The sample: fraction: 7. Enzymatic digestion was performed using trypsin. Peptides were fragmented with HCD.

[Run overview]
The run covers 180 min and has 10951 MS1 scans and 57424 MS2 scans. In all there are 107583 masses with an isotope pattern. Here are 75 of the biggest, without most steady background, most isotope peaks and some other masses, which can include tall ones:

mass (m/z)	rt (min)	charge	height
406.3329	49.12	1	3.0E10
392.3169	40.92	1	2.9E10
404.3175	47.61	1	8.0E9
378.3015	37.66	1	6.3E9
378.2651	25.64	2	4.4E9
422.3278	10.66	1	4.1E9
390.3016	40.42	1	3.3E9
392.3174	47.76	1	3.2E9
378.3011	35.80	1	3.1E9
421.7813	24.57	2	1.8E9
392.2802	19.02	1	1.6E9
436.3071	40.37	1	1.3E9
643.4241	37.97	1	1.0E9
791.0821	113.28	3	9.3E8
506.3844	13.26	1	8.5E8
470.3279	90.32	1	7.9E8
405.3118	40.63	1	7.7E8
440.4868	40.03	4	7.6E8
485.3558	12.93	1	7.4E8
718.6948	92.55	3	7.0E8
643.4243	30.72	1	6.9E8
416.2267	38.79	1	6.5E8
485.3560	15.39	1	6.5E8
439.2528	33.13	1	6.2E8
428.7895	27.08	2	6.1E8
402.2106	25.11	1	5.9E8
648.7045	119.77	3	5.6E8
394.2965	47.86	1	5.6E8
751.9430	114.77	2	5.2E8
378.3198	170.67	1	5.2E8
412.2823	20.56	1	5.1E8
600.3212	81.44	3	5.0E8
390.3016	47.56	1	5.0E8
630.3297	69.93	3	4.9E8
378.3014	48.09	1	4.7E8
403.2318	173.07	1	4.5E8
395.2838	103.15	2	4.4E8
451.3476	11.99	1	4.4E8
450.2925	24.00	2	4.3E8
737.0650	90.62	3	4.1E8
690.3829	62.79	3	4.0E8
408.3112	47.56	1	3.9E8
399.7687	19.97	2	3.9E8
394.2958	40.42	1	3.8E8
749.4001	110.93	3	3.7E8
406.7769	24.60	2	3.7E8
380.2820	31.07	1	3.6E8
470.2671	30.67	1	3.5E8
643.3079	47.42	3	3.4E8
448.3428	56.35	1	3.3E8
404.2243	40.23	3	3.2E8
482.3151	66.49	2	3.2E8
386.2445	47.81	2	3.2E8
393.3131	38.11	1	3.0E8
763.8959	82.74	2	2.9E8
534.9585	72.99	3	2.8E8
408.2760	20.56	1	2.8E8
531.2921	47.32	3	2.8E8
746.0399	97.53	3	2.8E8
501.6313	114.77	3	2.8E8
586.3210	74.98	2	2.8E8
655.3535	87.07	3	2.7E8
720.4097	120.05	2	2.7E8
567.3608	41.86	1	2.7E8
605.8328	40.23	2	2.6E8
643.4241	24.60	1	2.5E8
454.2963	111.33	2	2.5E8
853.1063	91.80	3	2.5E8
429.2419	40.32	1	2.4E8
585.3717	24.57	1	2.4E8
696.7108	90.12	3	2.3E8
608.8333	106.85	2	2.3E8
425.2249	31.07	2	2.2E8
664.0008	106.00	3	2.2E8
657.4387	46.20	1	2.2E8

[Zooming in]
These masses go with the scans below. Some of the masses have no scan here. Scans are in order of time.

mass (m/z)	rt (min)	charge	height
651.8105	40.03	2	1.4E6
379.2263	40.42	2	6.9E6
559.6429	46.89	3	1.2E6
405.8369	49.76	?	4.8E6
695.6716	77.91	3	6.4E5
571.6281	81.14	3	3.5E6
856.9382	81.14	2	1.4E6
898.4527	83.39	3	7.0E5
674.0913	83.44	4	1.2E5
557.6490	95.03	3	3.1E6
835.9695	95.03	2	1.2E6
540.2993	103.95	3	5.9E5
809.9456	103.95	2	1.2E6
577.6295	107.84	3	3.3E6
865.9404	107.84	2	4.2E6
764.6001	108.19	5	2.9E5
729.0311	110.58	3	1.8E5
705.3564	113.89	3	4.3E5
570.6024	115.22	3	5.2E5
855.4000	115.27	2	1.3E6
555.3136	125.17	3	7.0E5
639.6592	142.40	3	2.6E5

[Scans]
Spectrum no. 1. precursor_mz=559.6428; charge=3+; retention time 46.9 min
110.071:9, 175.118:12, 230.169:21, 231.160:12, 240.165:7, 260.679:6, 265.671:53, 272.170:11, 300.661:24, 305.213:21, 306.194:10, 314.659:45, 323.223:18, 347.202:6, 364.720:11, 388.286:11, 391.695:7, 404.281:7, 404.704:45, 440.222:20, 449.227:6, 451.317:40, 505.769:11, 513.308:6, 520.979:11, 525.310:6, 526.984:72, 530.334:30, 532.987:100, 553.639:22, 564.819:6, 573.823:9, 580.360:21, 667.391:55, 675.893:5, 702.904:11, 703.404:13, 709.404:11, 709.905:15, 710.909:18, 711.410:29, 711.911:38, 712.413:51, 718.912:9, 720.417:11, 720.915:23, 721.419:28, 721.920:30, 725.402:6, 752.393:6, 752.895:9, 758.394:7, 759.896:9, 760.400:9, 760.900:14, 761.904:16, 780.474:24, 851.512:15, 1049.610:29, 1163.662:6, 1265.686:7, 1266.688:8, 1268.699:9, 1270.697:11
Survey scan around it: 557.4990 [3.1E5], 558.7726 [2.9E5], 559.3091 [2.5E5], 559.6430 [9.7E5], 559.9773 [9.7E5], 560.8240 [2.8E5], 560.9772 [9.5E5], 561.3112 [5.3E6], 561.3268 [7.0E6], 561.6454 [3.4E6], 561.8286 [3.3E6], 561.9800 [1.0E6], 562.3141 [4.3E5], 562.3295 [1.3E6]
Sequence: (+304.21)-RS(+79.97)PTALSEK(+304.21)
Assignment confidence: almost certain
Runners-up: nothing close
Explained peaks:
110.071:9 <?>, 175.118:12 <?>, 230.169:21 <?>, 231.160:12 <b(1)^2+>, 240.165:7 <?>, 260.679:6 <?>, 265.671:53 <b(2)-98^2+>, 272.170:11 <?>, 300.661:24 <?>, 305.213:21 <intact tag>, 306.194:10 <?>, 314.659:45 <b(2)^2+>, 323.223:18 <?>, 347.202:6 <?>, 364.720:11 <b(4)-98^2+>, 388.286:11 <?>, 391.695:7 <?>, 404.281:7 <?>, 404.704:45 <b(4)-18^2+>, 440.222:20 <b(5)-18^2+>, 449.227:6 <b(5)^2+>, 451.317:40 <y(1)>, 505.769:11 <b(6)^2+>, 513.308:6 <?>, 520.979:11 <?>, 525.310:6 <y(7)^2+>, 526.984:72 <precursor-98^3+>, 530.334:30 <b(2)-98>, 532.987:100 <?>, 553.639:22 <precursor-18^3+>, 564.819:6 <b(8)-98^2+>, 573.823:9 <?>, 580.360:21 <y(2)>, 667.391:55 <y(3)>, 675.893:5 <?>, 702.904:11 <?>, 703.404:13 <?>, 709.404:11 <?>, 709.905:15 <?>, 710.909:18 <?>, 711.410:29 <?>, 711.911:38 <?>, 712.413:51 <?>, 718.912:9 <?>, 720.417:11 <?>, 720.915:23 <?>, 721.419:28 <?>, 721.920:30 <?>, 725.402:6 <?>, 752.393:6 <?>, 752.895:9 <?>, 758.394:7 <?>, 759.896:9 <?>, 760.400:9 <?>, 760.900:14 <?>, 761.904:16 <?>, 780.474:24 <y(4)>, 851.512:15 <y(5)>, 1049.610:29 <y(7)>, 1163.662:6 <?>, 1265.686:7 <?>, 1266.688:8 <?>, 1268.699:9 <?>, 1270.697:11 <?>

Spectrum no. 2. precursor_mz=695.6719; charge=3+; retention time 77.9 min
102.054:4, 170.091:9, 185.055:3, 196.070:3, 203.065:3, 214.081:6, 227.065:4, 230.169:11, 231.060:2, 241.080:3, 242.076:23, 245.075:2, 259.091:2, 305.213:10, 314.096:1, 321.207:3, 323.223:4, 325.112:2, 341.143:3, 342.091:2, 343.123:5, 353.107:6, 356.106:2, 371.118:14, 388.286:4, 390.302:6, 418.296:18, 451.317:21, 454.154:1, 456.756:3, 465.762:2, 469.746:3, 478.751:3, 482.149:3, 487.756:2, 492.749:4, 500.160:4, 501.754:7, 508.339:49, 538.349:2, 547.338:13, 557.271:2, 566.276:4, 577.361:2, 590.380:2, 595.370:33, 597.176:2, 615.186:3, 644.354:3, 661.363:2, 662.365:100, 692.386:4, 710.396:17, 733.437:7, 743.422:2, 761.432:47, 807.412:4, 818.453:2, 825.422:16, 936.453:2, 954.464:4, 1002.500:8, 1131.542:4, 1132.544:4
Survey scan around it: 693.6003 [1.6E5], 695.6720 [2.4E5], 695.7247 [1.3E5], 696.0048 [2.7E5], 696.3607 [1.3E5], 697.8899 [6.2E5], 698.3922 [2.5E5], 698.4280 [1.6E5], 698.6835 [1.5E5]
Sequence: (+304.21)-IEDVGS(-18.01)DEEDDSGK(+304.21)
Assignment confidence: more likely than not
Runners-up: (+304.21)-IEDVGSD(-18.01)EEDDSGK(+304.21) - less likely
Same sequence; the site is what is uncertain.
Explained peaks (first sequence):
102.054:4 <imm(E)>, 170.091:9 <?>, 185.055:3 <internal S(-18.01)D>, 196.070:3 <?>, 203.065:3 <internal DS>, 214.081:6 <?>, 227.065:4 <internal ED-18>, 230.169:11 <?>, 231.060:2 <internal DD>, 241.080:3 <internal EE-18>, 242.076:23 <internal GS(-18.01)D>, 245.075:2 <internal ED>, 259.091:2 <internal EE>, 305.213:10 <intact tag>, 314.096:1 <internal S(-18.01)DE>, 321.207:3 <?>, 323.223:4 <?>, 325.112:2 <?>, 341.143:3 <internal DVGS(-18.01)>, 342.091:2 <?>, 343.123:5 <?>, 353.107:6 <?>, 356.106:2 <?>, 371.118:14 <internal GS(-18.01)DE>, 388.286:4 <?>, 390.302:6 <a(1)>, 418.296:18 <b(1)>, 451.317:21 <y(1)>, 454.154:1 <?>, 456.756:3 <?>, 465.762:2 <?>, 469.746:3 <?>, 478.751:3 <?>, 482.149:3 <?>, 487.756:2 <?>, 492.749:4 <?>, 500.160:4 <?>, 501.754:7 <?>, 508.339:49 <y(2)>, 538.349:2 <?>, 547.338:13 <b(2)>, 557.271:2 <?>, 566.276:4 <?>, 577.361:2 <y(3)-18>, 590.380:2 <?>, 595.370:33 <y(3)>, 597.176:2 <?>, 615.186:3 <?>, 644.354:3 <b(3)-18>, 661.363:2 <?>, 662.365:100 <b(3)>, 692.386:4 <y(4)-18>, 710.396:17 <y(4)>, 733.437:7 <a(4)>, 743.422:2 <b(4)-18>, 761.432:47 <b(4)>, 807.412:4 <y(5)-18>, 818.453:2 <b(5)>, 825.422:16 <y(5)>, 936.453:2 <y(6)-18>, 954.464:4 <y(6)>, 1002.500:8 <b(7)>, 1131.542:4 <b(8)>, 1132.544:4 <b(8) 13C>

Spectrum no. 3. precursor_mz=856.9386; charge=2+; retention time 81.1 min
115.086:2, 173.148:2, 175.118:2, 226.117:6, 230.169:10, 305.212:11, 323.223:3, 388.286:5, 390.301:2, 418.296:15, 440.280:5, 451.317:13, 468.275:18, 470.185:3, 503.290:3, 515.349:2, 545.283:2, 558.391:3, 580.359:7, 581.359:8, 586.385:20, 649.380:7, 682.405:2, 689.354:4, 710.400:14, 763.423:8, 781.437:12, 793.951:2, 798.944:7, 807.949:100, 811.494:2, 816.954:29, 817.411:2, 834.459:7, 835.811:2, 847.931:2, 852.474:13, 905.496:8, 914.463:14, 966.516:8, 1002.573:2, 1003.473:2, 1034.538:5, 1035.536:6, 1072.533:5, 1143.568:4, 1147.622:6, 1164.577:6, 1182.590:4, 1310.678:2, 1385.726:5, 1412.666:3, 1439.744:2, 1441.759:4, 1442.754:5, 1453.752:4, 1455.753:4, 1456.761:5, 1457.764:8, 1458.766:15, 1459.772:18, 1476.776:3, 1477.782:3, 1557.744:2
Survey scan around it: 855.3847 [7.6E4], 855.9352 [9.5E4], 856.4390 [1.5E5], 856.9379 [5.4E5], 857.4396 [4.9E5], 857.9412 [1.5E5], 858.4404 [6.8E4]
Sequence: (+304.21)-YLEAANS(+79.97)EK(+304.21)
Assignment confidence: almost certain
Runners-up: nothing close
Explained peaks:
115.086:2 <?>, 173.148:2 <?>, 175.118:2 <?>, 226.117:6 <?>, 230.169:10 <?>, 305.212:11 <intact tag>, 323.223:3 <?>, 388.286:5 <?>, 390.301:2 <?>, 418.296:15 <?>, 440.280:5 <a(1)>, 451.317:13 <y(1)>, 468.275:18 <b(1)>, 470.185:3 <?>, 503.290:3 <?>, 515.349:2 <?>, 545.283:2 <?>, 558.391:3 <?>, 580.359:7 <y(2)>, 581.359:8 <b(2)>, 586.385:20 <?>, 649.380:7 <y(3)-98>, 682.405:2 <a(3)>, 689.354:4 <?>, 710.400:14 <b(3)>, 763.423:8 <b(4)-18>, 781.437:12 <b(4)>, 793.951:2 <?>, 798.944:7 <?>, 807.949:100 <precursor-98^2+>, 811.494:2 <?>, 816.954:29 <?>, 817.411:2 <?>, 834.459:7 <b(5)-18>, 835.811:2 <?>, 847.931:2 <precursor-18^2+>, 852.474:13 <b(5)>, 905.496:8 <y(6)-98>, 914.463:14 <?>, 966.516:8 <b(6)>, 1002.573:2 <?>, 1003.473:2 <y(6)>, 1034.538:5 <y(7)-98>, 1035.536:6 <b(7)-98>, 1072.533:5 <?>, 1143.568:4 <?>, 1147.622:6 <y(8)-98>, 1164.577:6 <b(8)-98>, 1182.590:4 <?>, 1310.678:2 <?>, 1385.726:5 <?>, 1412.666:3 <?>, 1439.744:2 <?>, 1441.759:4 <?>, 1442.754:5 <?>, 1453.752:4 <?>, 1455.753:4 <?>, 1456.761:5 <?>, 1457.764:8 <?>, 1458.766:15 <?>, 1459.772:18 <?>, 1476.776:3 <?>, 1477.782:3 <?>, 1557.744:2 <?>

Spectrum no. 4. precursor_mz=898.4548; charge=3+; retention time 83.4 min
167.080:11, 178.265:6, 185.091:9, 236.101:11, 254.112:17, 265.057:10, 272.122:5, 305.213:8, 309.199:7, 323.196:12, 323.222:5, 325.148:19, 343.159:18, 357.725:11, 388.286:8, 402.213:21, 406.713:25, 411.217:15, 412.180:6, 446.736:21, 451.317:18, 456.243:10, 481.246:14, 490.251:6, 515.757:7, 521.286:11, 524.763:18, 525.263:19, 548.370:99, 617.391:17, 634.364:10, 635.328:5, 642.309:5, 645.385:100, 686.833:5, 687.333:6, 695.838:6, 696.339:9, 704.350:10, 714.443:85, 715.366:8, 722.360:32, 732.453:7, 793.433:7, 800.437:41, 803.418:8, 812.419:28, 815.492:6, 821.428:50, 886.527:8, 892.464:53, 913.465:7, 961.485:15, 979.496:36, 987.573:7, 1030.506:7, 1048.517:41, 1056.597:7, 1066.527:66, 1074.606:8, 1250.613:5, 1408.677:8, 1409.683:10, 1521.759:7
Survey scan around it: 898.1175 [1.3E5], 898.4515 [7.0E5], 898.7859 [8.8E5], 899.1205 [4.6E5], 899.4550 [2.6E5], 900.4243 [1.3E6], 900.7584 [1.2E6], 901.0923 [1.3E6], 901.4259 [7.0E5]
Sequence: (+304.21)-TDNSVASSPSSAISTATPS(+79.97)PK(+304.21)
Assignment confidence: almost certain
Runners-up: nothing close
Explained peaks:
167.080:11 <internal SP-18>, 178.265:6 <?>, 185.091:9 <internal SP>, 236.101:11 <?>, 254.112:17 <internal SSP-18>, 265.057:10 <internal PS(+79.97)>, 272.122:5 <internal SSP>, 305.213:8 <intact tag>, 309.199:7 <y(3)-98^2+>, 323.196:12 <?>, 323.222:5 <?>, 325.148:19 <?>, 343.159:18 <internal ASSP>, 357.725:11 <y(4)-98^2+>, 388.286:8 <?>, 402.213:21 <?>, 406.713:25 <y(4)^2+>, 411.217:15 <?>, 412.180:6 <?>, 446.736:21 <?>, 451.317:18 <y(1)>, 456.243:10 <internal PSSAI>, 481.246:14 <?>, 490.251:6 <?>, 515.757:7 <?>, 521.286:11 <b(2)>, 524.763:18 <?>, 525.263:19 <?>, 548.370:99 <y(2)>, 617.391:17 <y(3)-98>, 634.364:10 <?>, 635.328:5 <b(3)>, 642.309:5 <?>, 645.385:100 <?>, 686.833:5 <?>, 687.333:6 <?>, 695.838:6 <?>, 696.339:9 <?>, 704.350:10 <b(4)-18>, 714.443:85 <y(4)-98>, 715.366:8 <y(3)>, 722.360:32 <b(4)>, 732.453:7 <?>, 793.433:7 <a(5)>, 800.437:41 <?>, 803.418:8 <b(5)-18>, 812.419:28 <y(4)>, 815.492:6 <y(5)-98>, 821.428:50 <b(5)>, 886.527:8 <y(6)-98>, 892.464:53 <b(6)>, 913.465:7 <y(5)>, 961.485:15 <b(7)-18>, 979.496:36 <b(7)>, 987.573:7 <y(7)-98>, 1030.506:7 <?>, 1048.517:41 <b(8)-18>, 1056.597:7 <?>, 1066.527:66 <b(8)>, 1074.606:8 <y(8)-98>, 1250.613:5 <b(10)>, 1408.677:8 <b(12)>, 1409.683:10 <b(12) 13C>, 1521.759:7 <b(13)>

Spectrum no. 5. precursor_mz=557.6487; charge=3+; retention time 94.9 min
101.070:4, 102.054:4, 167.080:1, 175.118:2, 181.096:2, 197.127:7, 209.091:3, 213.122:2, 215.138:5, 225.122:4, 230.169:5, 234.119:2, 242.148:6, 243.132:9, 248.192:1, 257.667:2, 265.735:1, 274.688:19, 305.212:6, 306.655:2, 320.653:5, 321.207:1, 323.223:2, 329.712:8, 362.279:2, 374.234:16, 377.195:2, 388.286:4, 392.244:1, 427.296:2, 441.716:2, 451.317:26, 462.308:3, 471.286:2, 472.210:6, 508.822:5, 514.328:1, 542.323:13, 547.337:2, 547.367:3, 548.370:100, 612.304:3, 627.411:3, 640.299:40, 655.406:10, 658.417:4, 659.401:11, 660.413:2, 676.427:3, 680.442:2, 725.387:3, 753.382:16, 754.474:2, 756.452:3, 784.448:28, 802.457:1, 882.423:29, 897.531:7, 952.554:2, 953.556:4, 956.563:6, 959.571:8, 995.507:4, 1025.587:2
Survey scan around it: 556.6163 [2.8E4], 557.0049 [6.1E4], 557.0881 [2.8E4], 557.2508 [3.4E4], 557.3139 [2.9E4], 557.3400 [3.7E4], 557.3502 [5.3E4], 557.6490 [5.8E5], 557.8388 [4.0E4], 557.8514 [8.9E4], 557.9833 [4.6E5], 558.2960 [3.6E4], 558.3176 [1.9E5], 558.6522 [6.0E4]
Sequence: (+304.21)-S(+79.97)PALEIQPK(+304.21)
Assignment confidence: almost certain
Runners-up: nothing close
Explained peaks:
101.070:4 <imm(Q)>, 102.054:4 <imm(E)>, 167.080:1 <?>, 175.118:2 <?>, 181.096:2 <?>, 197.127:7 <?>, 209.091:3 <?>, 213.122:2 <?>, 215.138:5 <internal LE-28>, 225.122:4 <internal LE-18>, 230.169:5 <?>, 234.119:2 <?>, 242.148:6 <internal IQ>, 243.132:9 <internal LE>, 248.192:1 <?>, 257.667:2 <?>, 265.735:1 <?>, 274.688:19 <y(2)^2+>, 305.212:6 <intact tag>, 306.655:2 <?>, 320.653:5 <?>, 321.207:1 <?>, 323.223:2 <?>, 329.712:8 <?>, 362.279:2 <?>, 374.234:16 <?>, 377.195:2 <?>, 388.286:4 <?>, 392.244:1 <?>, 427.296:2 <?>, 441.716:2 <?>, 451.317:26 <y(1)>, 462.308:3 <?>, 471.286:2 <b(2)-98>, 472.210:6 <b(1)>, 508.822:5 <?>, 514.328:1 <?>, 542.323:13 <b(3)-98>, 547.337:2 <?>, 547.367:3 <?>, 548.370:100 <y(2)>, 612.304:3 <a(3)>, 627.411:3 <?>, 640.299:40 <b(3)>, 655.406:10 <b(4)-98>, 658.417:4 <y(3)-18>, 659.401:11 <y(3)-17>, 660.413:2 <?>, 676.427:3 <y(3)>, 680.442:2 <?>, 725.387:3 <a(4)>, 753.382:16 <b(4)>, 754.474:2 <?>, 756.452:3 <?>, 784.448:28 <b(5)-98>, 802.457:1 <?>, 882.423:29 <b(5)>, 897.531:7 <b(6)-98>, 952.554:2 <?>, 953.556:4 <?>, 956.563:6 <?>, 959.571:8 <?>, 995.507:4 <b(6)>, 1025.587:2 <b(7)-98>

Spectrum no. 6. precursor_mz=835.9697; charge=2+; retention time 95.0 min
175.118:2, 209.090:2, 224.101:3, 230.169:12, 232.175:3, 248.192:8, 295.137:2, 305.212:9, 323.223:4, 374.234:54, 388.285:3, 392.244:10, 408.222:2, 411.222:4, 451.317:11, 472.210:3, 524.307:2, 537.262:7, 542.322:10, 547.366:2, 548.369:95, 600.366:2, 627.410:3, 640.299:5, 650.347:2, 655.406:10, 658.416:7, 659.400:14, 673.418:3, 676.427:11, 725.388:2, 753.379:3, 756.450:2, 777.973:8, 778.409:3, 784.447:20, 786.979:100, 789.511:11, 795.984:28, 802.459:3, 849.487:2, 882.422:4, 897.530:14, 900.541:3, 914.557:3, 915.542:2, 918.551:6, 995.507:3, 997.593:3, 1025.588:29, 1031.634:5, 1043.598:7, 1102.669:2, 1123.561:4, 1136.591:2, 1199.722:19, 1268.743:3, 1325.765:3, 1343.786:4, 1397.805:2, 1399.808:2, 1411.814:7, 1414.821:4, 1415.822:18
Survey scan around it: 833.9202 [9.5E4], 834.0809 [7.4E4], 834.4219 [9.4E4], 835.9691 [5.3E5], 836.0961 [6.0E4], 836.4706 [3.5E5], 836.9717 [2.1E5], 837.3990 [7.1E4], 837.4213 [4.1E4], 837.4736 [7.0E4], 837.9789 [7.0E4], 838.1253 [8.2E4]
The same neutral mass as scan 5, at another charge and at about the same time. Recurring here: that scan's b(1), b(3), b(4), b(5), b(6), y(1), y(2) and y(3).
Sequence: (+304.21)-S(+79.97)PALEIQPK(+304.21)
Assignment confidence: almost certain
Runners-up: nothing close
Explained peaks:
175.118:2 <?>, 209.090:2 <?>, 224.101:3 <?>, 230.169:12 <?>, 232.175:3 <?>, 248.192:8 <?>, 295.137:2 <?>, 305.212:9 <intact tag>, 323.223:4 <?>, 374.234:54 <?>, 388.285:3 <?>, 392.244:10 <?>, 408.222:2 <?>, 411.222:4 <internal PALE>, 451.317:11 <y(1)>, 472.210:3 <b(1)>, 524.307:2 <internal PALEI>, 537.262:7 <?>, 542.322:10 <b(3)-98>, 547.366:2 <?>, 548.369:95 <y(2)>, 600.366:2 <y(8)^2+>, 627.410:3 <?>, 640.299:5 <b(3)>, 650.347:2 <?>, 655.406:10 <b(4)-98>, 658.416:7 <y(3)-18>, 659.400:14 <y(3)-17>, 673.418:3 <?>, 676.427:11 <y(3)>, 725.388:2 <a(4)>, 753.379:3 <b(4)>, 756.450:2 <?>, 777.973:8 <?>, 778.409:3 <?>, 784.447:20 <b(5)-98>, 786.979:100 <precursor-98^2+>, 789.511:11 <y(4)>, 795.984:28 <?>, 802.459:3 <?>, 849.487:2 <?>, 882.422:4 <b(5)>, 897.530:14 <b(6)-98>, 900.541:3 <y(5)-18>, 914.557:3 <?>, 915.542:2 <?>, 918.551:6 <y(5)>, 995.507:3 <b(6)>, 997.593:3 <?>, 1025.588:29 <b(7)-98>, 1031.634:5 <y(6)>, 1043.598:7 <?>, 1102.669:2 <y(7)>, 1123.561:4 <b(7)>, 1136.591:2 <?>, 1199.722:19 <y(8)>, 1268.743:3 <?>, 1325.765:3 <?>, 1343.786:4 <?>, 1397.805:2 <?>, 1399.808:2 <?>, 1411.814:7 <?>, 1414.821:4 <?>, 1415.822:18 <?>

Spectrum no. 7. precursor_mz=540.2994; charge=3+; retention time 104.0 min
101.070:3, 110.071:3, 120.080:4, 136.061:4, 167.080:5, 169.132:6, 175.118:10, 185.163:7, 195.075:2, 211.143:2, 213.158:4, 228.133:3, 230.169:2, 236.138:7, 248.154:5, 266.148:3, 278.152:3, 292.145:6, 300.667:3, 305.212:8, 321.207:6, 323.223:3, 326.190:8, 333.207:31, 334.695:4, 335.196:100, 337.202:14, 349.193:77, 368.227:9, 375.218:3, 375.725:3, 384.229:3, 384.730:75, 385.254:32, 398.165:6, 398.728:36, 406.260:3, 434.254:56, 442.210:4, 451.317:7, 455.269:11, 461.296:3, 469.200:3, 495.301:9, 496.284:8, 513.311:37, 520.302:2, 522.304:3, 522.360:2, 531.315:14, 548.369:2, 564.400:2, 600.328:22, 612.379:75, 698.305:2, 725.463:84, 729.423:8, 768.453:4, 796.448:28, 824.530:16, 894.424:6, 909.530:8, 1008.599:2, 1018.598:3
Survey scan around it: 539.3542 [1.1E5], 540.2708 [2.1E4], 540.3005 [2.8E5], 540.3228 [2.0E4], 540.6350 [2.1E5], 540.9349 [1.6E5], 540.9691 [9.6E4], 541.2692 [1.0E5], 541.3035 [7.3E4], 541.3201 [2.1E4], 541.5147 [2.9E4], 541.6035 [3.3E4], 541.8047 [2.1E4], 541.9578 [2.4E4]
Sequence: (+304.21)-EPS(+79.97)PVLVQPLR
Assignment confidence: almost certain
Runners-up: nothing close
Explained peaks:
101.070:3 <imm(Q)>, 110.071:3 <?>, 120.080:4 <?>, 136.061:4 <?>, 167.080:5 <?>, 169.132:6 <?>, 175.118:10 <y(1)>, 185.163:7 <internal VL-28>, 195.075:2 <?>, 211.143:2 <internal PL>, 213.158:4 <internal VL>, 228.133:3 <internal VQ>, 230.169:2 <?>, 236.138:7 <?>, 248.154:5 <?>, 266.148:3 <?>, 278.152:3 <?>, 292.145:6 <?>, 300.667:3 <?>, 305.212:8 <intact tag>, 321.207:6 <?>, 323.223:3 <?>, 326.190:8 <?>, 333.207:31 <?>, 334.695:4 <?>, 335.196:100 <?>, 337.202:14 <?>, 349.193:77 <?>, 368.227:9 <y(3)-17>, 375.218:3 <?>, 375.725:3 <?>, 384.229:3 <?>, 384.730:75 <?>, 385.254:32 <y(3)>, 398.165:6 <?>, 398.728:36 <?>, 406.260:3 <a(1)>, 434.254:56 <b(1)>, 442.210:4 <?>, 451.317:7 <?>, 455.269:11 <?>, 461.296:3 <y(8)^2+>, 469.200:3 <?>, 495.301:9 <y(4)-18>, 496.284:8 <y(4)-17>, 513.311:37 <y(4)>, 520.302:2 <?>, 522.304:3 <?>, 522.360:2 <?>, 531.315:14 <?>, 548.369:2 <?>, 564.400:2 <?>, 600.328:22 <b(3)-98>, 612.379:75 <y(5)>, 698.305:2 <b(3)>, 725.463:84 <y(6)>, 729.423:8 <?>, 768.453:4 <?>, 796.448:28 <b(5)-98>, 824.530:16 <y(7)>, 894.424:6 <b(5)>, 909.530:8 <b(6)-98>, 1008.599:2 <b(7)-98>, 1018.598:3 <?>

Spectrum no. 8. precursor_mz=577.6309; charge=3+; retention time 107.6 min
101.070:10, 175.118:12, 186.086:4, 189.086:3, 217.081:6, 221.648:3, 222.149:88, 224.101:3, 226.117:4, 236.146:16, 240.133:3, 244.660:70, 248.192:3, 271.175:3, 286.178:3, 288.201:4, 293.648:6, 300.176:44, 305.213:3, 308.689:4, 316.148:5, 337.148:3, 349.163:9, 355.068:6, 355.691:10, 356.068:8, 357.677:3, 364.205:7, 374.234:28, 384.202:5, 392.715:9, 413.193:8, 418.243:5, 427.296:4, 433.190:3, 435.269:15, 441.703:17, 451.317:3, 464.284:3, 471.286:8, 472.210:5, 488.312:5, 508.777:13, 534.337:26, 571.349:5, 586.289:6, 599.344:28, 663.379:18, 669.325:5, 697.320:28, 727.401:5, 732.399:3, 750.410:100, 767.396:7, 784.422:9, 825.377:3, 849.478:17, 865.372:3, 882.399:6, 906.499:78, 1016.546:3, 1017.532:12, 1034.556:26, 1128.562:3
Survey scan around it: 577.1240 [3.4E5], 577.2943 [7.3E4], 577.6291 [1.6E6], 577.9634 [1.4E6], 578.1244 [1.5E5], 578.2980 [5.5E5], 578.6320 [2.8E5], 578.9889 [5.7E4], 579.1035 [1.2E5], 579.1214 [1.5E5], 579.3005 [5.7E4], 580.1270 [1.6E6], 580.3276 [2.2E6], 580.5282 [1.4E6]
Sequence: (+304.21)-S(+79.97)PQQGVSEVFLR
Assignment confidence: almost certain
Runners-up: nothing close
Explained peaks:
101.070:10 <imm(Q)>, 175.118:12 <y(1)>, 186.086:4 <internal QG>, 189.086:3 <internal SE-28>, 217.081:6 <internal SE>, 221.648:3 <?>, 222.149:88 <?>, 224.101:3 <?>, 226.117:4 <internal PQ>, 236.146:16 <?>, 240.133:3 <?>, 244.660:70 <?>, 248.192:3 <?>, 271.175:3 <y(2)-17>, 286.178:3 <?>, 288.201:4 <y(2)>, 293.648:6 <?>, 300.176:44 <?>, 305.213:3 <intact tag>, 308.689:4 <?>, 316.148:5 <internal VSE>, 337.148:3 <?>, 349.163:9 <?>, 355.068:6 <?>, 355.691:10 <?>, 356.068:8 <?>, 357.677:3 <?>, 364.205:7 <?>, 374.234:28 <?>, 384.202:5 <?>, 392.715:9 <?>, 413.193:8 <?>, 418.243:5 <y(3)-17>, 427.296:4 <?>, 433.190:3 <?>, 435.269:15 <y(3)>, 441.703:17 <?>, 451.317:3 <?>, 464.284:3 <?>, 471.286:8 <b(2)-98>, 472.210:5 <b(1)>, 488.312:5 <?>, 508.777:13 <y(9)-18^2+>, 534.337:26 <y(4)>, 571.349:5 <?>, 586.289:6 <?>, 599.344:28 <b(3)-98>, 663.379:18 <y(5)>, 669.325:5 <a(3)>, 697.320:28 <b(3)>, 727.401:5 <b(4)-98>, 732.399:3 <y(6)-18>, 750.410:100 <y(6)>, 767.396:7 <?>, 784.422:9 <b(5)-98>, 825.377:3 <b(4)>, 849.478:17 <y(7)>, 865.372:3 <b(5)-17>, 882.399:6 <b(5)>, 906.499:78 <y(8)>, 1016.546:3 <y(9)-18>, 1017.532:12 <y(9)-17>, 1034.556:26 <y(9)>, 1128.562:3 <?>

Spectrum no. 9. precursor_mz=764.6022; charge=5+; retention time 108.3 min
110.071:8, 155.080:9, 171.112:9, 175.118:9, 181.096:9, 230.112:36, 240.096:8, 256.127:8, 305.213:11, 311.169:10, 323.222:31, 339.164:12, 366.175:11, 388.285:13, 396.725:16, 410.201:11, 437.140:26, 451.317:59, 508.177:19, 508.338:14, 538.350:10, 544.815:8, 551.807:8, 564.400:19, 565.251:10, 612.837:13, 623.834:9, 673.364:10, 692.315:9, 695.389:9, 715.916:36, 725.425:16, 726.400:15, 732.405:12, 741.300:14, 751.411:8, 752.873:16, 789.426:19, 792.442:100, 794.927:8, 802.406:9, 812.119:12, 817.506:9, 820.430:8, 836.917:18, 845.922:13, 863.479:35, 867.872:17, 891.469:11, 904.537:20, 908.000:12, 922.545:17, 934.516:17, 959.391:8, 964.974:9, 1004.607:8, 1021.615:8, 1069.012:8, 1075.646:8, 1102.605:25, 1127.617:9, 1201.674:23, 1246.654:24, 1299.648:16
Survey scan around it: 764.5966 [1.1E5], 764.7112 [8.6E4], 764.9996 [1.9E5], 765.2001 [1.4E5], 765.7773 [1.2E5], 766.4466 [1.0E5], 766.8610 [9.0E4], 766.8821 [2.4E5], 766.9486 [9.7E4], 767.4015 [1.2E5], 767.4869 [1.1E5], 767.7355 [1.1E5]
Sequence: (+304.21)-AHSS(+79.97)PASLQLGAVSPGTLTASGVVSGPAAAPAAQHLR
Assignment confidence: about even
Runners-up: (+304.21)-AHS(+79.97)SPASLQLGAVSPGTLTASGVVSGPAAAPAAQHLR - less likely; (+304.21)-AHSSPAS(+79.97)LQLGAVSPGTLTASGVVSGPAAAPAAQHLR - less likely
Same sequence; the site is what is uncertain.
Explained peaks (first sequence):
110.071:8 <imm(H)>, 155.080:9 <?>, 171.112:9 <?>, 175.118:9 <y(1)>, 181.096:9 <?>, 230.112:36 <?>, 240.096:8 <?>, 256.127:8 <internal PAS>, 305.213:11 <intact tag>, 311.169:10 <internal PAAA>, 323.222:31 <?>, 339.164:12 <?>, 366.175:11 <?>, 388.285:13 <?>, 396.725:16 <y(7)^2+>, 410.201:11 <?>, 437.140:26 <?>, 451.317:59 <?>, 508.177:19 <?>, 508.338:14 <?>, 538.350:10 <?>, 544.815:8 <?>, 551.807:8 <y(11)^2+>, 564.400:19 <?>, 565.251:10 <?>, 612.837:13 <?>, 623.834:9 <y(13)^2+>, 673.364:10 <y(14)^2+>, 692.315:9 <?>, 695.389:9 <y(6)>, 715.916:36 <?>, 725.425:16 <?>, 726.400:15 <?>, 732.405:12 <?>, 741.300:14 <?>, 751.411:8 <y(16)^2+>, 752.873:16 <b(12)^2+>, 789.426:19 <?>, 792.442:100 <y(7)>, 794.927:8 <y(17)^2+>, 802.406:9 <b(13)^2+>, 812.119:12 <?>, 817.506:9 <?>, 820.430:8 <?>, 836.917:18 <b(14)-18^2+>, 845.922:13 <b(14)^2+>, 863.479:35 <y(8)>, 867.872:17 <?>, 891.469:11 <?>, 904.537:20 <?>, 908.000:12 <?>, 922.545:17 <?>, 934.516:17 <y(9)>, 959.391:8 <?>, 964.974:9 <b(17)-17^2+>, 1004.607:8 <?>, 1021.615:8 <?>, 1069.012:8 <?>, 1075.646:8 <?>, 1102.605:25 <y(11)>, 1127.617:9 <?>, 1201.674:23 <?>, 1246.654:24 <y(13)>, 1299.648:16 <?>

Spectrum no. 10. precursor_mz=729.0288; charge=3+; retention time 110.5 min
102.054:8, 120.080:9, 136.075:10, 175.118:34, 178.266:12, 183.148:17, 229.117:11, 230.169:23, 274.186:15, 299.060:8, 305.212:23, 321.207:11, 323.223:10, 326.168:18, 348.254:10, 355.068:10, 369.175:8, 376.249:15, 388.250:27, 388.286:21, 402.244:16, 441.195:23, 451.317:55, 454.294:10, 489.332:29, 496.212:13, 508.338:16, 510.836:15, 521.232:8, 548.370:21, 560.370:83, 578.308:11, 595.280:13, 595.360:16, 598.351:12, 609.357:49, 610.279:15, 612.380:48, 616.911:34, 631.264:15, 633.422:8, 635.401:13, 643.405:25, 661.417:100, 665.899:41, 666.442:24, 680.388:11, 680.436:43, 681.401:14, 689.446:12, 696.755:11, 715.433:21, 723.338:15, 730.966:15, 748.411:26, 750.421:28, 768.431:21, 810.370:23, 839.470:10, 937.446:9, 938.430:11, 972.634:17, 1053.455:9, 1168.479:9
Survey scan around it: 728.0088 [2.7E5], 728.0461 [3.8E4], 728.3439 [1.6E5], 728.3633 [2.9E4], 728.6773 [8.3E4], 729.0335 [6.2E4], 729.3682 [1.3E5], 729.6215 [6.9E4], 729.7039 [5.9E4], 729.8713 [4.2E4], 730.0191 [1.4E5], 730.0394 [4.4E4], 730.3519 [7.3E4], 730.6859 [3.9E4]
Sequence: (+304.21)-ALATPLDDM(+15.99)ASS(+79.97)PIQVR
Assignment confidence: almost certain
Runners-up: nothing close
Explained peaks:
102.054:8 <?>, 120.080:9 <?>, 136.075:10 <?>, 175.118:34 <y(1)>, 178.266:12 <?>, 183.148:17 <?>, 229.117:11 <?>, 230.169:23 <?>, 274.186:15 <y(2)>, 299.060:8 <?>, 305.212:23 <intact tag>, 321.207:11 <?>, 323.223:10 <?>, 326.168:18 <internal PLD>, 348.254:10 <a(1)>, 355.068:10 <?>, 369.175:8 <?>, 376.249:15 <b(1)>, 388.250:27 <?>, 388.286:21 <?>, 402.244:16 <y(3)>, 441.195:23 <internal PLDD>, 451.317:55 <?>, 454.294:10 <?>, 489.332:29 <b(2)>, 496.212:13 <?>, 508.338:16 <?>, 510.836:15 <?>, 521.232:8 <?>, 548.370:21 <?>, 560.370:83 <b(3)>, 578.308:11 <?>, 595.280:13 <?>, 595.360:16 <?>, 598.351:12 <?>, 609.357:49 <?>, 610.279:15 <?>, 612.380:48 <y(5)>, 616.911:34 <?>, 631.264:15 <?>, 633.422:8 <a(4)>, 635.401:13 <?>, 643.405:25 <b(4)-18>, 661.417:100 <b(4)>, 665.899:41 <?>, 666.442:24 <?>, 680.388:11 <?>, 680.436:43 <?>, 681.401:14 <y(6)-98>, 689.446:12 <?>, 696.755:11 <?>, 715.433:21 <?>, 723.338:15 <?>, 730.966:15 <?>, 748.411:26 <?>, 750.421:28 <?>, 768.431:21 <y(7)-98>, 810.370:23 <?>, 839.470:10 <y(8)-98>, 937.446:9 <y(8)>, 938.430:11 <?>, 972.634:17 <?>, 1053.455:9 <?>, 1168.479:9 <?>

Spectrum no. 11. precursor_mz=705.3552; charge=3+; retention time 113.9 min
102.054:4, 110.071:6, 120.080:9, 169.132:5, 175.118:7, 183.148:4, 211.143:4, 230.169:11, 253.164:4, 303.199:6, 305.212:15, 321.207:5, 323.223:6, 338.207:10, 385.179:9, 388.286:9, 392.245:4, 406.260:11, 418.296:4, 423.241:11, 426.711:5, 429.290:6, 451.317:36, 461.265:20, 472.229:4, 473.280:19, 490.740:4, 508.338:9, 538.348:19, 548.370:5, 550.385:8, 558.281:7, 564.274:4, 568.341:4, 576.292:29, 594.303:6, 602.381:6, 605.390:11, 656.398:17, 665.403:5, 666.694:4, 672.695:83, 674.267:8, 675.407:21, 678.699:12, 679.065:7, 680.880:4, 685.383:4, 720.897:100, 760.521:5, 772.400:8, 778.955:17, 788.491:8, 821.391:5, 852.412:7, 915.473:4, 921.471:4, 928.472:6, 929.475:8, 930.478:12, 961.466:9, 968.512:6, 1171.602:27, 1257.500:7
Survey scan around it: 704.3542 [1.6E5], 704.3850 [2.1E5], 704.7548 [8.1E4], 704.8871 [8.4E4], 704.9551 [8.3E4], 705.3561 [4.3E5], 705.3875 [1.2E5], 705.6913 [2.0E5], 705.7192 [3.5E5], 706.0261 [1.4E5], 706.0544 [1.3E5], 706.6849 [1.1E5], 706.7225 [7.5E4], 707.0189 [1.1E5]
Sequence: (+304.21)-SS(+79.97)DIRPLPFEDLNAR
Assignment confidence: highly likely
Runners-up: (+304.21)-S(+79.97)SDIRPLPFEDLNAR - less likely
Same sequence; the site is what is uncertain.
Explained peaks (first sequence):
102.054:4 <imm(E)>, 110.071:6 <?>, 120.080:9 <imm(F)>, 169.132:5 <?>, 175.118:7 <y(1)>, 183.148:4 <internal PL-28>, 211.143:4 <internal PL>, 230.169:11 <?>, 253.164:4 <?>, 303.199:6 <?>, 305.212:15 <intact tag>, 321.207:5 <?>, 323.223:6 <?>, 338.207:10 <?>, 385.179:9 <?>, 388.286:9 <?>, 392.245:4 <b(1)>, 406.260:11 <?>, 418.296:4 <?>, 423.241:11 <b(5)-98^2+>, 426.711:5 <?>, 429.290:6 <?>, 451.317:36 <?>, 461.265:20 <b(2)-98>, 472.229:4 <b(5)^2+>, 473.280:19 <y(4)>, 490.740:4 <?>, 508.338:9 <?>, 538.348:19 <?>, 548.370:5 <?>, 550.385:8 <?>, 558.281:7 <?>, 564.274:4 <?>, 568.341:4 <?>, 576.292:29 <b(3)-98>, 594.303:6 <?>, 602.381:6 <?>, 605.390:11 <?>, 656.398:17 <?>, 665.403:5 <?>, 666.694:4 <?>, 672.695:83 <precursor-98^3+>, 674.267:8 <b(3)>, 675.407:21 <?>, 678.699:12 <?>, 679.065:7 <?>, 680.880:4 <?>, 685.383:4 <?>, 720.897:100 <y(12)^2+>, 760.521:5 <?>, 772.400:8 <b(11)-98^2+>, 778.955:17 <?>, 788.491:8 <?>, 821.391:5 <b(11)^2+>, 852.412:7 <?>, 915.473:4 <?>, 921.471:4 <?>, 928.472:6 <?>, 929.475:8 <?>, 930.478:12 <?>, 961.466:9 <y(8)>, 968.512:6 <?>, 1171.602:27 <y(10)>, 1257.500:7 <?>

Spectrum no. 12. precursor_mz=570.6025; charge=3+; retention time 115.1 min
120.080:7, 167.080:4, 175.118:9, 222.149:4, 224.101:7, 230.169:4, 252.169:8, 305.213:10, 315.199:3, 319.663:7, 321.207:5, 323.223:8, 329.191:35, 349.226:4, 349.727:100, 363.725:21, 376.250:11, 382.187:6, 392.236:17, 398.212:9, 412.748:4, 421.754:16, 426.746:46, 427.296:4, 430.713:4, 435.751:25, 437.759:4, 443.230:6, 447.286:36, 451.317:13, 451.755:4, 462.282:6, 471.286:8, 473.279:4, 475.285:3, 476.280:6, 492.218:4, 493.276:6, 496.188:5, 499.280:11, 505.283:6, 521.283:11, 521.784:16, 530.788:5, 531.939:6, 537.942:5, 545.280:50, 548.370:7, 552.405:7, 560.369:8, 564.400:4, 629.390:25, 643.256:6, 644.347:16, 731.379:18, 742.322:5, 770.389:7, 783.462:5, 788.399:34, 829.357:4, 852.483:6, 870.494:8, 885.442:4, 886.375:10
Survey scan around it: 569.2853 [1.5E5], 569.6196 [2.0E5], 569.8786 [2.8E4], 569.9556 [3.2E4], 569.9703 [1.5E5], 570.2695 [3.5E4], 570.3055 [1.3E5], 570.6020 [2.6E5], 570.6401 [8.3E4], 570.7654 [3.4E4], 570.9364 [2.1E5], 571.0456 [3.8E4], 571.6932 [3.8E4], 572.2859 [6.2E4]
Sequence: (+304.21)-AALS(+79.97)PGSVFS(+79.97)PGR
Assignment confidence: almost certain
Runners-up: nothing close
Explained peaks:
120.080:7 <imm(F)>, 167.080:4 <?>, 175.118:9 <y(1)>, 222.149:4 <?>, 224.101:7 <?>, 230.169:4 <?>, 252.169:8 <?>, 305.213:10 <intact tag>, 315.199:3 <?>, 319.663:7 <?>, 321.207:5 <?>, 323.223:8 <?>, 329.191:35 <y(3)>, 349.226:4 <?>, 349.727:100 <?>, 363.725:21 <?>, 376.250:11 <b(1)>, 382.187:6 <?>, 392.236:17 <?>, 398.212:9 <y(4)-98>, 412.748:4 <?>, 421.754:16 <?>, 426.746:46 <?>, 427.296:4 <?>, 430.713:4 <?>, 435.751:25 <?>, 437.759:4 <?>, 443.230:6 <y(9)-98^2+>, 447.286:36 <b(2)>, 451.317:13 <?>, 451.755:4 <?>, 462.282:6 <?>, 471.286:8 <?>, 473.279:4 <?>, 475.285:3 <?>, 476.280:6 <?>, 492.218:4 <y(9)^2+>, 493.276:6 <?>, 496.188:5 <y(4)>, 499.280:11 <?>, 505.283:6 <?>, 521.283:11 <?>, 521.784:16 <?>, 530.788:5 <?>, 531.939:6 <?>, 537.942:5 <precursor-98^3+>, 545.280:50 <y(5)-98>, 548.370:7 <?>, 552.405:7 <?>, 560.369:8 <b(3)>, 564.400:4 <?>, 629.390:25 <b(4)-98>, 643.256:6 <y(5)>, 644.347:16 <y(6)-98>, 731.379:18 <y(7)-98>, 742.322:5 <y(6)>, 770.389:7 <?>, 783.462:5 <b(6)-98>, 788.399:34 <y(8)-98>, 829.357:4 <y(7)>, 852.483:6 <?>, 870.494:8 <b(7)-98>, 885.442:4 <?>, 886.375:10 <y(8)>

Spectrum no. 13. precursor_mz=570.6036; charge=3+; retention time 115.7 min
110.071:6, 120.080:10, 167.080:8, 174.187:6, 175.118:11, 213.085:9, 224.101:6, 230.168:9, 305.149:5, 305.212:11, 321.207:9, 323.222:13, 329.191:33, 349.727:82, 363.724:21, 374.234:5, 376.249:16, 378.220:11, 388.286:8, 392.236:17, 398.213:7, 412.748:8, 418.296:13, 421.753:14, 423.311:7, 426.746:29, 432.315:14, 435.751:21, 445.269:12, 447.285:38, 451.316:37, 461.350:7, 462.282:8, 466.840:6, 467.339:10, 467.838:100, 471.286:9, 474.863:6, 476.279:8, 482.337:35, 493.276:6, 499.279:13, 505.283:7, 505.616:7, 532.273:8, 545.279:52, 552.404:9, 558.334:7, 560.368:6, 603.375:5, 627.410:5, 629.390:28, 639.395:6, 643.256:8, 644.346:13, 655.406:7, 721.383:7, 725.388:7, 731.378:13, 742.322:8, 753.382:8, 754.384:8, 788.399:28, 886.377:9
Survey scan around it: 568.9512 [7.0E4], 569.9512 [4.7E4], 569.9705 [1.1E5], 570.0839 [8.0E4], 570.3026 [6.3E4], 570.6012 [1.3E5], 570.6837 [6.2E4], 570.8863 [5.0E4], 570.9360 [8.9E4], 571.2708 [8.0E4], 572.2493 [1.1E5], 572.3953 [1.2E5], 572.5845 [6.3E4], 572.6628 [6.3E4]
The same precursor as scan 12. Recurring here: scan 12's b(1), b(2), b(3), y(1), y(3), y(5), y(6) and y(8).
Sequence: (+304.21)-AALS(+79.97)PGSVFS(+79.97)PGR
Assignment confidence: almost certain
Runners-up: nothing close
Explained peaks:
110.071:6 <?>, 120.080:10 <imm(F)>, 167.080:8 <?>, 174.187:6 <?>, 175.118:11 <y(1)>, 213.085:9 <?>, 224.101:6 <?>, 230.168:9 <?>, 305.149:5 <?>, 305.212:11 <intact tag>, 321.207:9 <?>, 323.222:13 <?>, 329.191:33 <y(3)>, 349.727:82 <?>, 363.724:21 <?>, 374.234:5 <?>, 376.249:16 <b(1)>, 378.220:11 <?>, 388.286:8 <?>, 392.236:17 <?>, 398.213:7 <y(4)-98>, 412.748:8 <?>, 418.296:13 <?>, 421.753:14 <?>, 423.311:7 <?>, 426.746:29 <?>, 432.315:14 <?>, 435.751:21 <?>, 445.269:12 <?>, 447.285:38 <b(2)>, 451.316:37 <?>, 461.350:7 <?>, 462.282:8 <?>, 466.840:6 <?>, 467.339:10 <?>, 467.838:100 <?>, 471.286:9 <?>, 474.863:6 <?>, 476.279:8 <?>, 482.337:35 <?>, 493.276:6 <?>, 499.279:13 <?>, 505.283:7 <?>, 505.616:7 <?>, 532.273:8 <?>, 545.279:52 <y(5)-98>, 552.404:9 <?>, 558.334:7 <?>, 560.368:6 <b(3)>, 603.375:5 <?>, 627.410:5 <?>, 629.390:28 <b(4)-98>, 639.395:6 <?>, 643.256:8 <y(5)>, 644.346:13 <y(6)-98>, 655.406:7 <?>, 721.383:7 <?>, 725.388:7 <?>, 731.378:13 <y(7)-98>, 742.322:8 <y(6)>, 753.382:8 <?>, 754.384:8 <?>, 788.399:28 <y(8)-98>, 886.377:9 <y(8)>

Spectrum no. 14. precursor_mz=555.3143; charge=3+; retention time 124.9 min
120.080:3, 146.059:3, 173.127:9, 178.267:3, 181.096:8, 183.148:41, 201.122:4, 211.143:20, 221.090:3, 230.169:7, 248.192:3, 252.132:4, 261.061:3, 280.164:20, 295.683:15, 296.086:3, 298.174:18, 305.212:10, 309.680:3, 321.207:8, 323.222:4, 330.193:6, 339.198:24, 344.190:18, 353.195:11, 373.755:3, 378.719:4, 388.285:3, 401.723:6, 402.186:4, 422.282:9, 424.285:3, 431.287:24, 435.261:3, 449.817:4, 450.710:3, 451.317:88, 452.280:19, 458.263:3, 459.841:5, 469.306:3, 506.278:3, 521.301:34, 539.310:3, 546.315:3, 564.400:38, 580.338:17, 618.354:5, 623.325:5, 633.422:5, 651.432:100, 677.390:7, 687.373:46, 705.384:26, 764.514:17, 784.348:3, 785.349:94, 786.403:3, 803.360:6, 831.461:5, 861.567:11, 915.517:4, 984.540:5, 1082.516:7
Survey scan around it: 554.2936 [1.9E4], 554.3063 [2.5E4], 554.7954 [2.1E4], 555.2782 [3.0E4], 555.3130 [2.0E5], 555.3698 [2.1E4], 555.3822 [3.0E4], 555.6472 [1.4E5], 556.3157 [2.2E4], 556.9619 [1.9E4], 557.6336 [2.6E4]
Sequence: (+304.21)-FS(+79.97)PSPLSIK(+304.21)
Assignment confidence: almost certain
Runners-up: nothing close
Explained peaks:
120.080:3 <imm(F)>, 146.059:3 <?>, 173.127:9 <internal LS-28>, 178.267:3 <?>, 181.096:8 <?>, 183.148:41 <internal PL-28>, 201.122:4 <internal LS>, 211.143:20 <internal PL>, 221.090:3 <?>, 230.169:7 <?>, 248.192:3 <?>, 252.132:4 <?>, 261.061:3 <?>, 280.164:20 <internal SPL-18>, 295.683:15 <?>, 296.086:3 <?>, 298.174:18 <internal SPL>, 305.212:10 <intact tag>, 309.680:3 <?>, 321.207:8 <?>, 323.222:4 <?>, 330.193:6 <?>, 339.198:24 <?>, 344.190:18 <?>, 353.195:11 <?>, 373.755:3 <y(4)-18^2+>, 378.719:4 <?>, 388.285:3 <?>, 401.723:6 <?>, 402.186:4 <?>, 422.282:9 <y(5)-18^2+>, 424.285:3 <a(1)>, 431.287:24 <y(5)^2+>, 435.261:3 <?>, 449.817:4 <?>, 450.710:3 <?>, 451.317:88 <y(1)>, 452.280:19 <b(1)>, 458.263:3 <?>, 459.841:5 <?>, 469.306:3 <?>, 506.278:3 <?>, 521.301:34 <b(2)-98>, 539.310:3 <?>, 546.315:3 <?>, 564.400:38 <y(2)>, 580.338:17 <?>, 618.354:5 <b(3)-98>, 623.325:5 <?>, 633.422:5 <y(3)-18>, 651.432:100 <y(3)>, 677.390:7 <?>, 687.373:46 <?>, 705.384:26 <b(4)-98>, 764.514:17 <y(4)>, 784.348:3 <?>, 785.349:94 <b(4)-18>, 786.403:3 <?>, 803.360:6 <b(4)>, 831.461:5 <?>, 861.567:11 <y(5)>, 915.517:4 <b(6)-98>, 984.540:5 <?>, 1082.516:7 <b(7)-18>

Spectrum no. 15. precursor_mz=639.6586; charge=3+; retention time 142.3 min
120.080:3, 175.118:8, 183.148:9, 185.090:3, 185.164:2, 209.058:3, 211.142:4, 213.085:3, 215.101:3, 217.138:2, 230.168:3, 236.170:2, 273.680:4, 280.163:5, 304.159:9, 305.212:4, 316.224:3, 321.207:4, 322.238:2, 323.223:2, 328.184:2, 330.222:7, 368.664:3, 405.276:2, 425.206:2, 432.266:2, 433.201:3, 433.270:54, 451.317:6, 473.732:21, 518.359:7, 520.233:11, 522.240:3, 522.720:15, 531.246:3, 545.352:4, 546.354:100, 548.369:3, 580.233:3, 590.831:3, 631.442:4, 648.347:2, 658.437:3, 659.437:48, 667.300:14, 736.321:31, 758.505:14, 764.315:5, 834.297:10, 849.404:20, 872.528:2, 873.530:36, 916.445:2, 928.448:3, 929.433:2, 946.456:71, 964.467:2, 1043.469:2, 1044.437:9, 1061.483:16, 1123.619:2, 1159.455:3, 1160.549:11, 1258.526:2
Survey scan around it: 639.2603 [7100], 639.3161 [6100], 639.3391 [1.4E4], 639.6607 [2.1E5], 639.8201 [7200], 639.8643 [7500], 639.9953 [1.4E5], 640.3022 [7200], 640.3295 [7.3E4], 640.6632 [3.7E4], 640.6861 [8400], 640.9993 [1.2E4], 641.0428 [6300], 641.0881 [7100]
Sequence: (+304.21)-QIIVDPLS(+79.97)FSEER
Assignment confidence: almost certain
Runners-up: nothing close
Explained peaks:
120.080:3 <imm(F)>, 175.118:8 <y(1)>, 183.148:9 <internal PL-28>, 185.090:3 <internal DP-28>, 185.164:2 <?>, 209.058:3 <?>, 211.142:4 <internal PL>, 213.085:3 <internal DP>, 215.101:3 <internal VD>, 217.138:2 <?>, 230.168:3 <?>, 236.170:2 <?>, 273.680:4 <?>, 280.163:5 <?>, 304.159:9 <y(2)>, 305.212:4 <intact tag>, 316.224:3 <?>, 321.207:4 <?>, 322.238:2 <?>, 323.223:2 <?>, 328.184:2 <internal IVD>, 330.222:7 <?>, 368.664:3 <y(6)-98^2+>, 405.276:2 <a(1)>, 425.206:2 <y(7)-98^2+>, 432.266:2 <?>, 433.201:3 <y(3)>, 433.270:54 <b(1)>, 451.317:6 <?>, 473.732:21 <y(8)-98^2+>, 518.359:7 <a(2)>, 520.233:11 <y(4)>, 522.240:3 <?>, 522.720:15 <y(8)^2+>, 531.246:3 <y(9)-98^2+>, 545.352:4 <?>, 546.354:100 <b(2)>, 548.369:3 <?>, 580.233:3 <y(9)^2+>, 590.831:3 <?>, 631.442:4 <a(3)>, 648.347:2 <?>, 658.437:3 <?>, 659.437:48 <b(3)>, 667.300:14 <y(5)>, 736.321:31 <y(6)-98>, 758.505:14 <b(4)>, 764.315:5 <?>, 834.297:10 <y(6)>, 849.404:20 <y(7)-98>, 872.528:2 <?>, 873.530:36 <b(5)>, 916.445:2 <?>, 928.448:3 <?>, 929.433:2 <?>, 946.456:71 <y(8)-98>, 964.467:2 <?>, 1043.469:2 <?>, 1044.437:9 <y(8)>, 1061.483:16 <y(9)-98>, 1123.619:2 <?>, 1159.455:3 <y(9)>, 1160.549:11 <y(10)-98>, 1258.526:2 <y(10)>

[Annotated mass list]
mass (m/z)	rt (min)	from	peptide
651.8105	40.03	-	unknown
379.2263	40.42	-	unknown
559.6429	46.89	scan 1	(+304.21)-RS(+79.97)PTALSEK(+304.21)
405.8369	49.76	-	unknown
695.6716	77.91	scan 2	(+304.21)-IEDVGS(-18.01)DEEDDSGK(+304.21) (site uncertain)
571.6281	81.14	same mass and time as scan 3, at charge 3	(+304.21)-YLEAANS(+79.97)EK(+304.21)
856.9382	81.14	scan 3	(+304.21)-YLEAANS(+79.97)EK(+304.21)
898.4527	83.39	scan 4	(+304.21)-TDNSVASSPSSAISTATPS(+79.97)PK(+304.21)
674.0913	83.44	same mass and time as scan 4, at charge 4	(+304.21)-TDNSVASSPSSAISTATPS(+79.97)PK(+304.21)
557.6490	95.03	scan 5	(+304.21)-S(+79.97)PALEIQPK(+304.21)
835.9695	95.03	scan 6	(+304.21)-S(+79.97)PALEIQPK(+304.21)
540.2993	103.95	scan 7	(+304.21)-EPS(+79.97)PVLVQPLR
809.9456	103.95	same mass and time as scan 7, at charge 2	(+304.21)-EPS(+79.97)PVLVQPLR
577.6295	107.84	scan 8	(+304.21)-S(+79.97)PQQGVSEVFLR
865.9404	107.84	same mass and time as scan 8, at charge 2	(+304.21)-S(+79.97)PQQGVSEVFLR
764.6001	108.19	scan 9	(+304.21)-AHSS(+79.97)PASLQLGAVSPGTLTASGVVSGPAAAPAAQHLR (site uncertain)
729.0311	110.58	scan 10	(+304.21)-ALATPLDDM(+15.99)ASS(+79.97)PIQVR
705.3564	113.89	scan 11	(+304.21)-SS(+79.97)DIRPLPFEDLNAR (site uncertain)
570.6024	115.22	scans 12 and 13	(+304.21)-AALS(+79.97)PGSVFS(+79.97)PGR
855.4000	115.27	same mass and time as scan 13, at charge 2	(+304.21)-AALS(+79.97)PGSVFS(+79.97)PGR
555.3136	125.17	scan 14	(+304.21)-FS(+79.97)PSPLSIK(+304.21)
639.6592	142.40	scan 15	(+304.21)-QIIVDPLS(+79.97)FSEER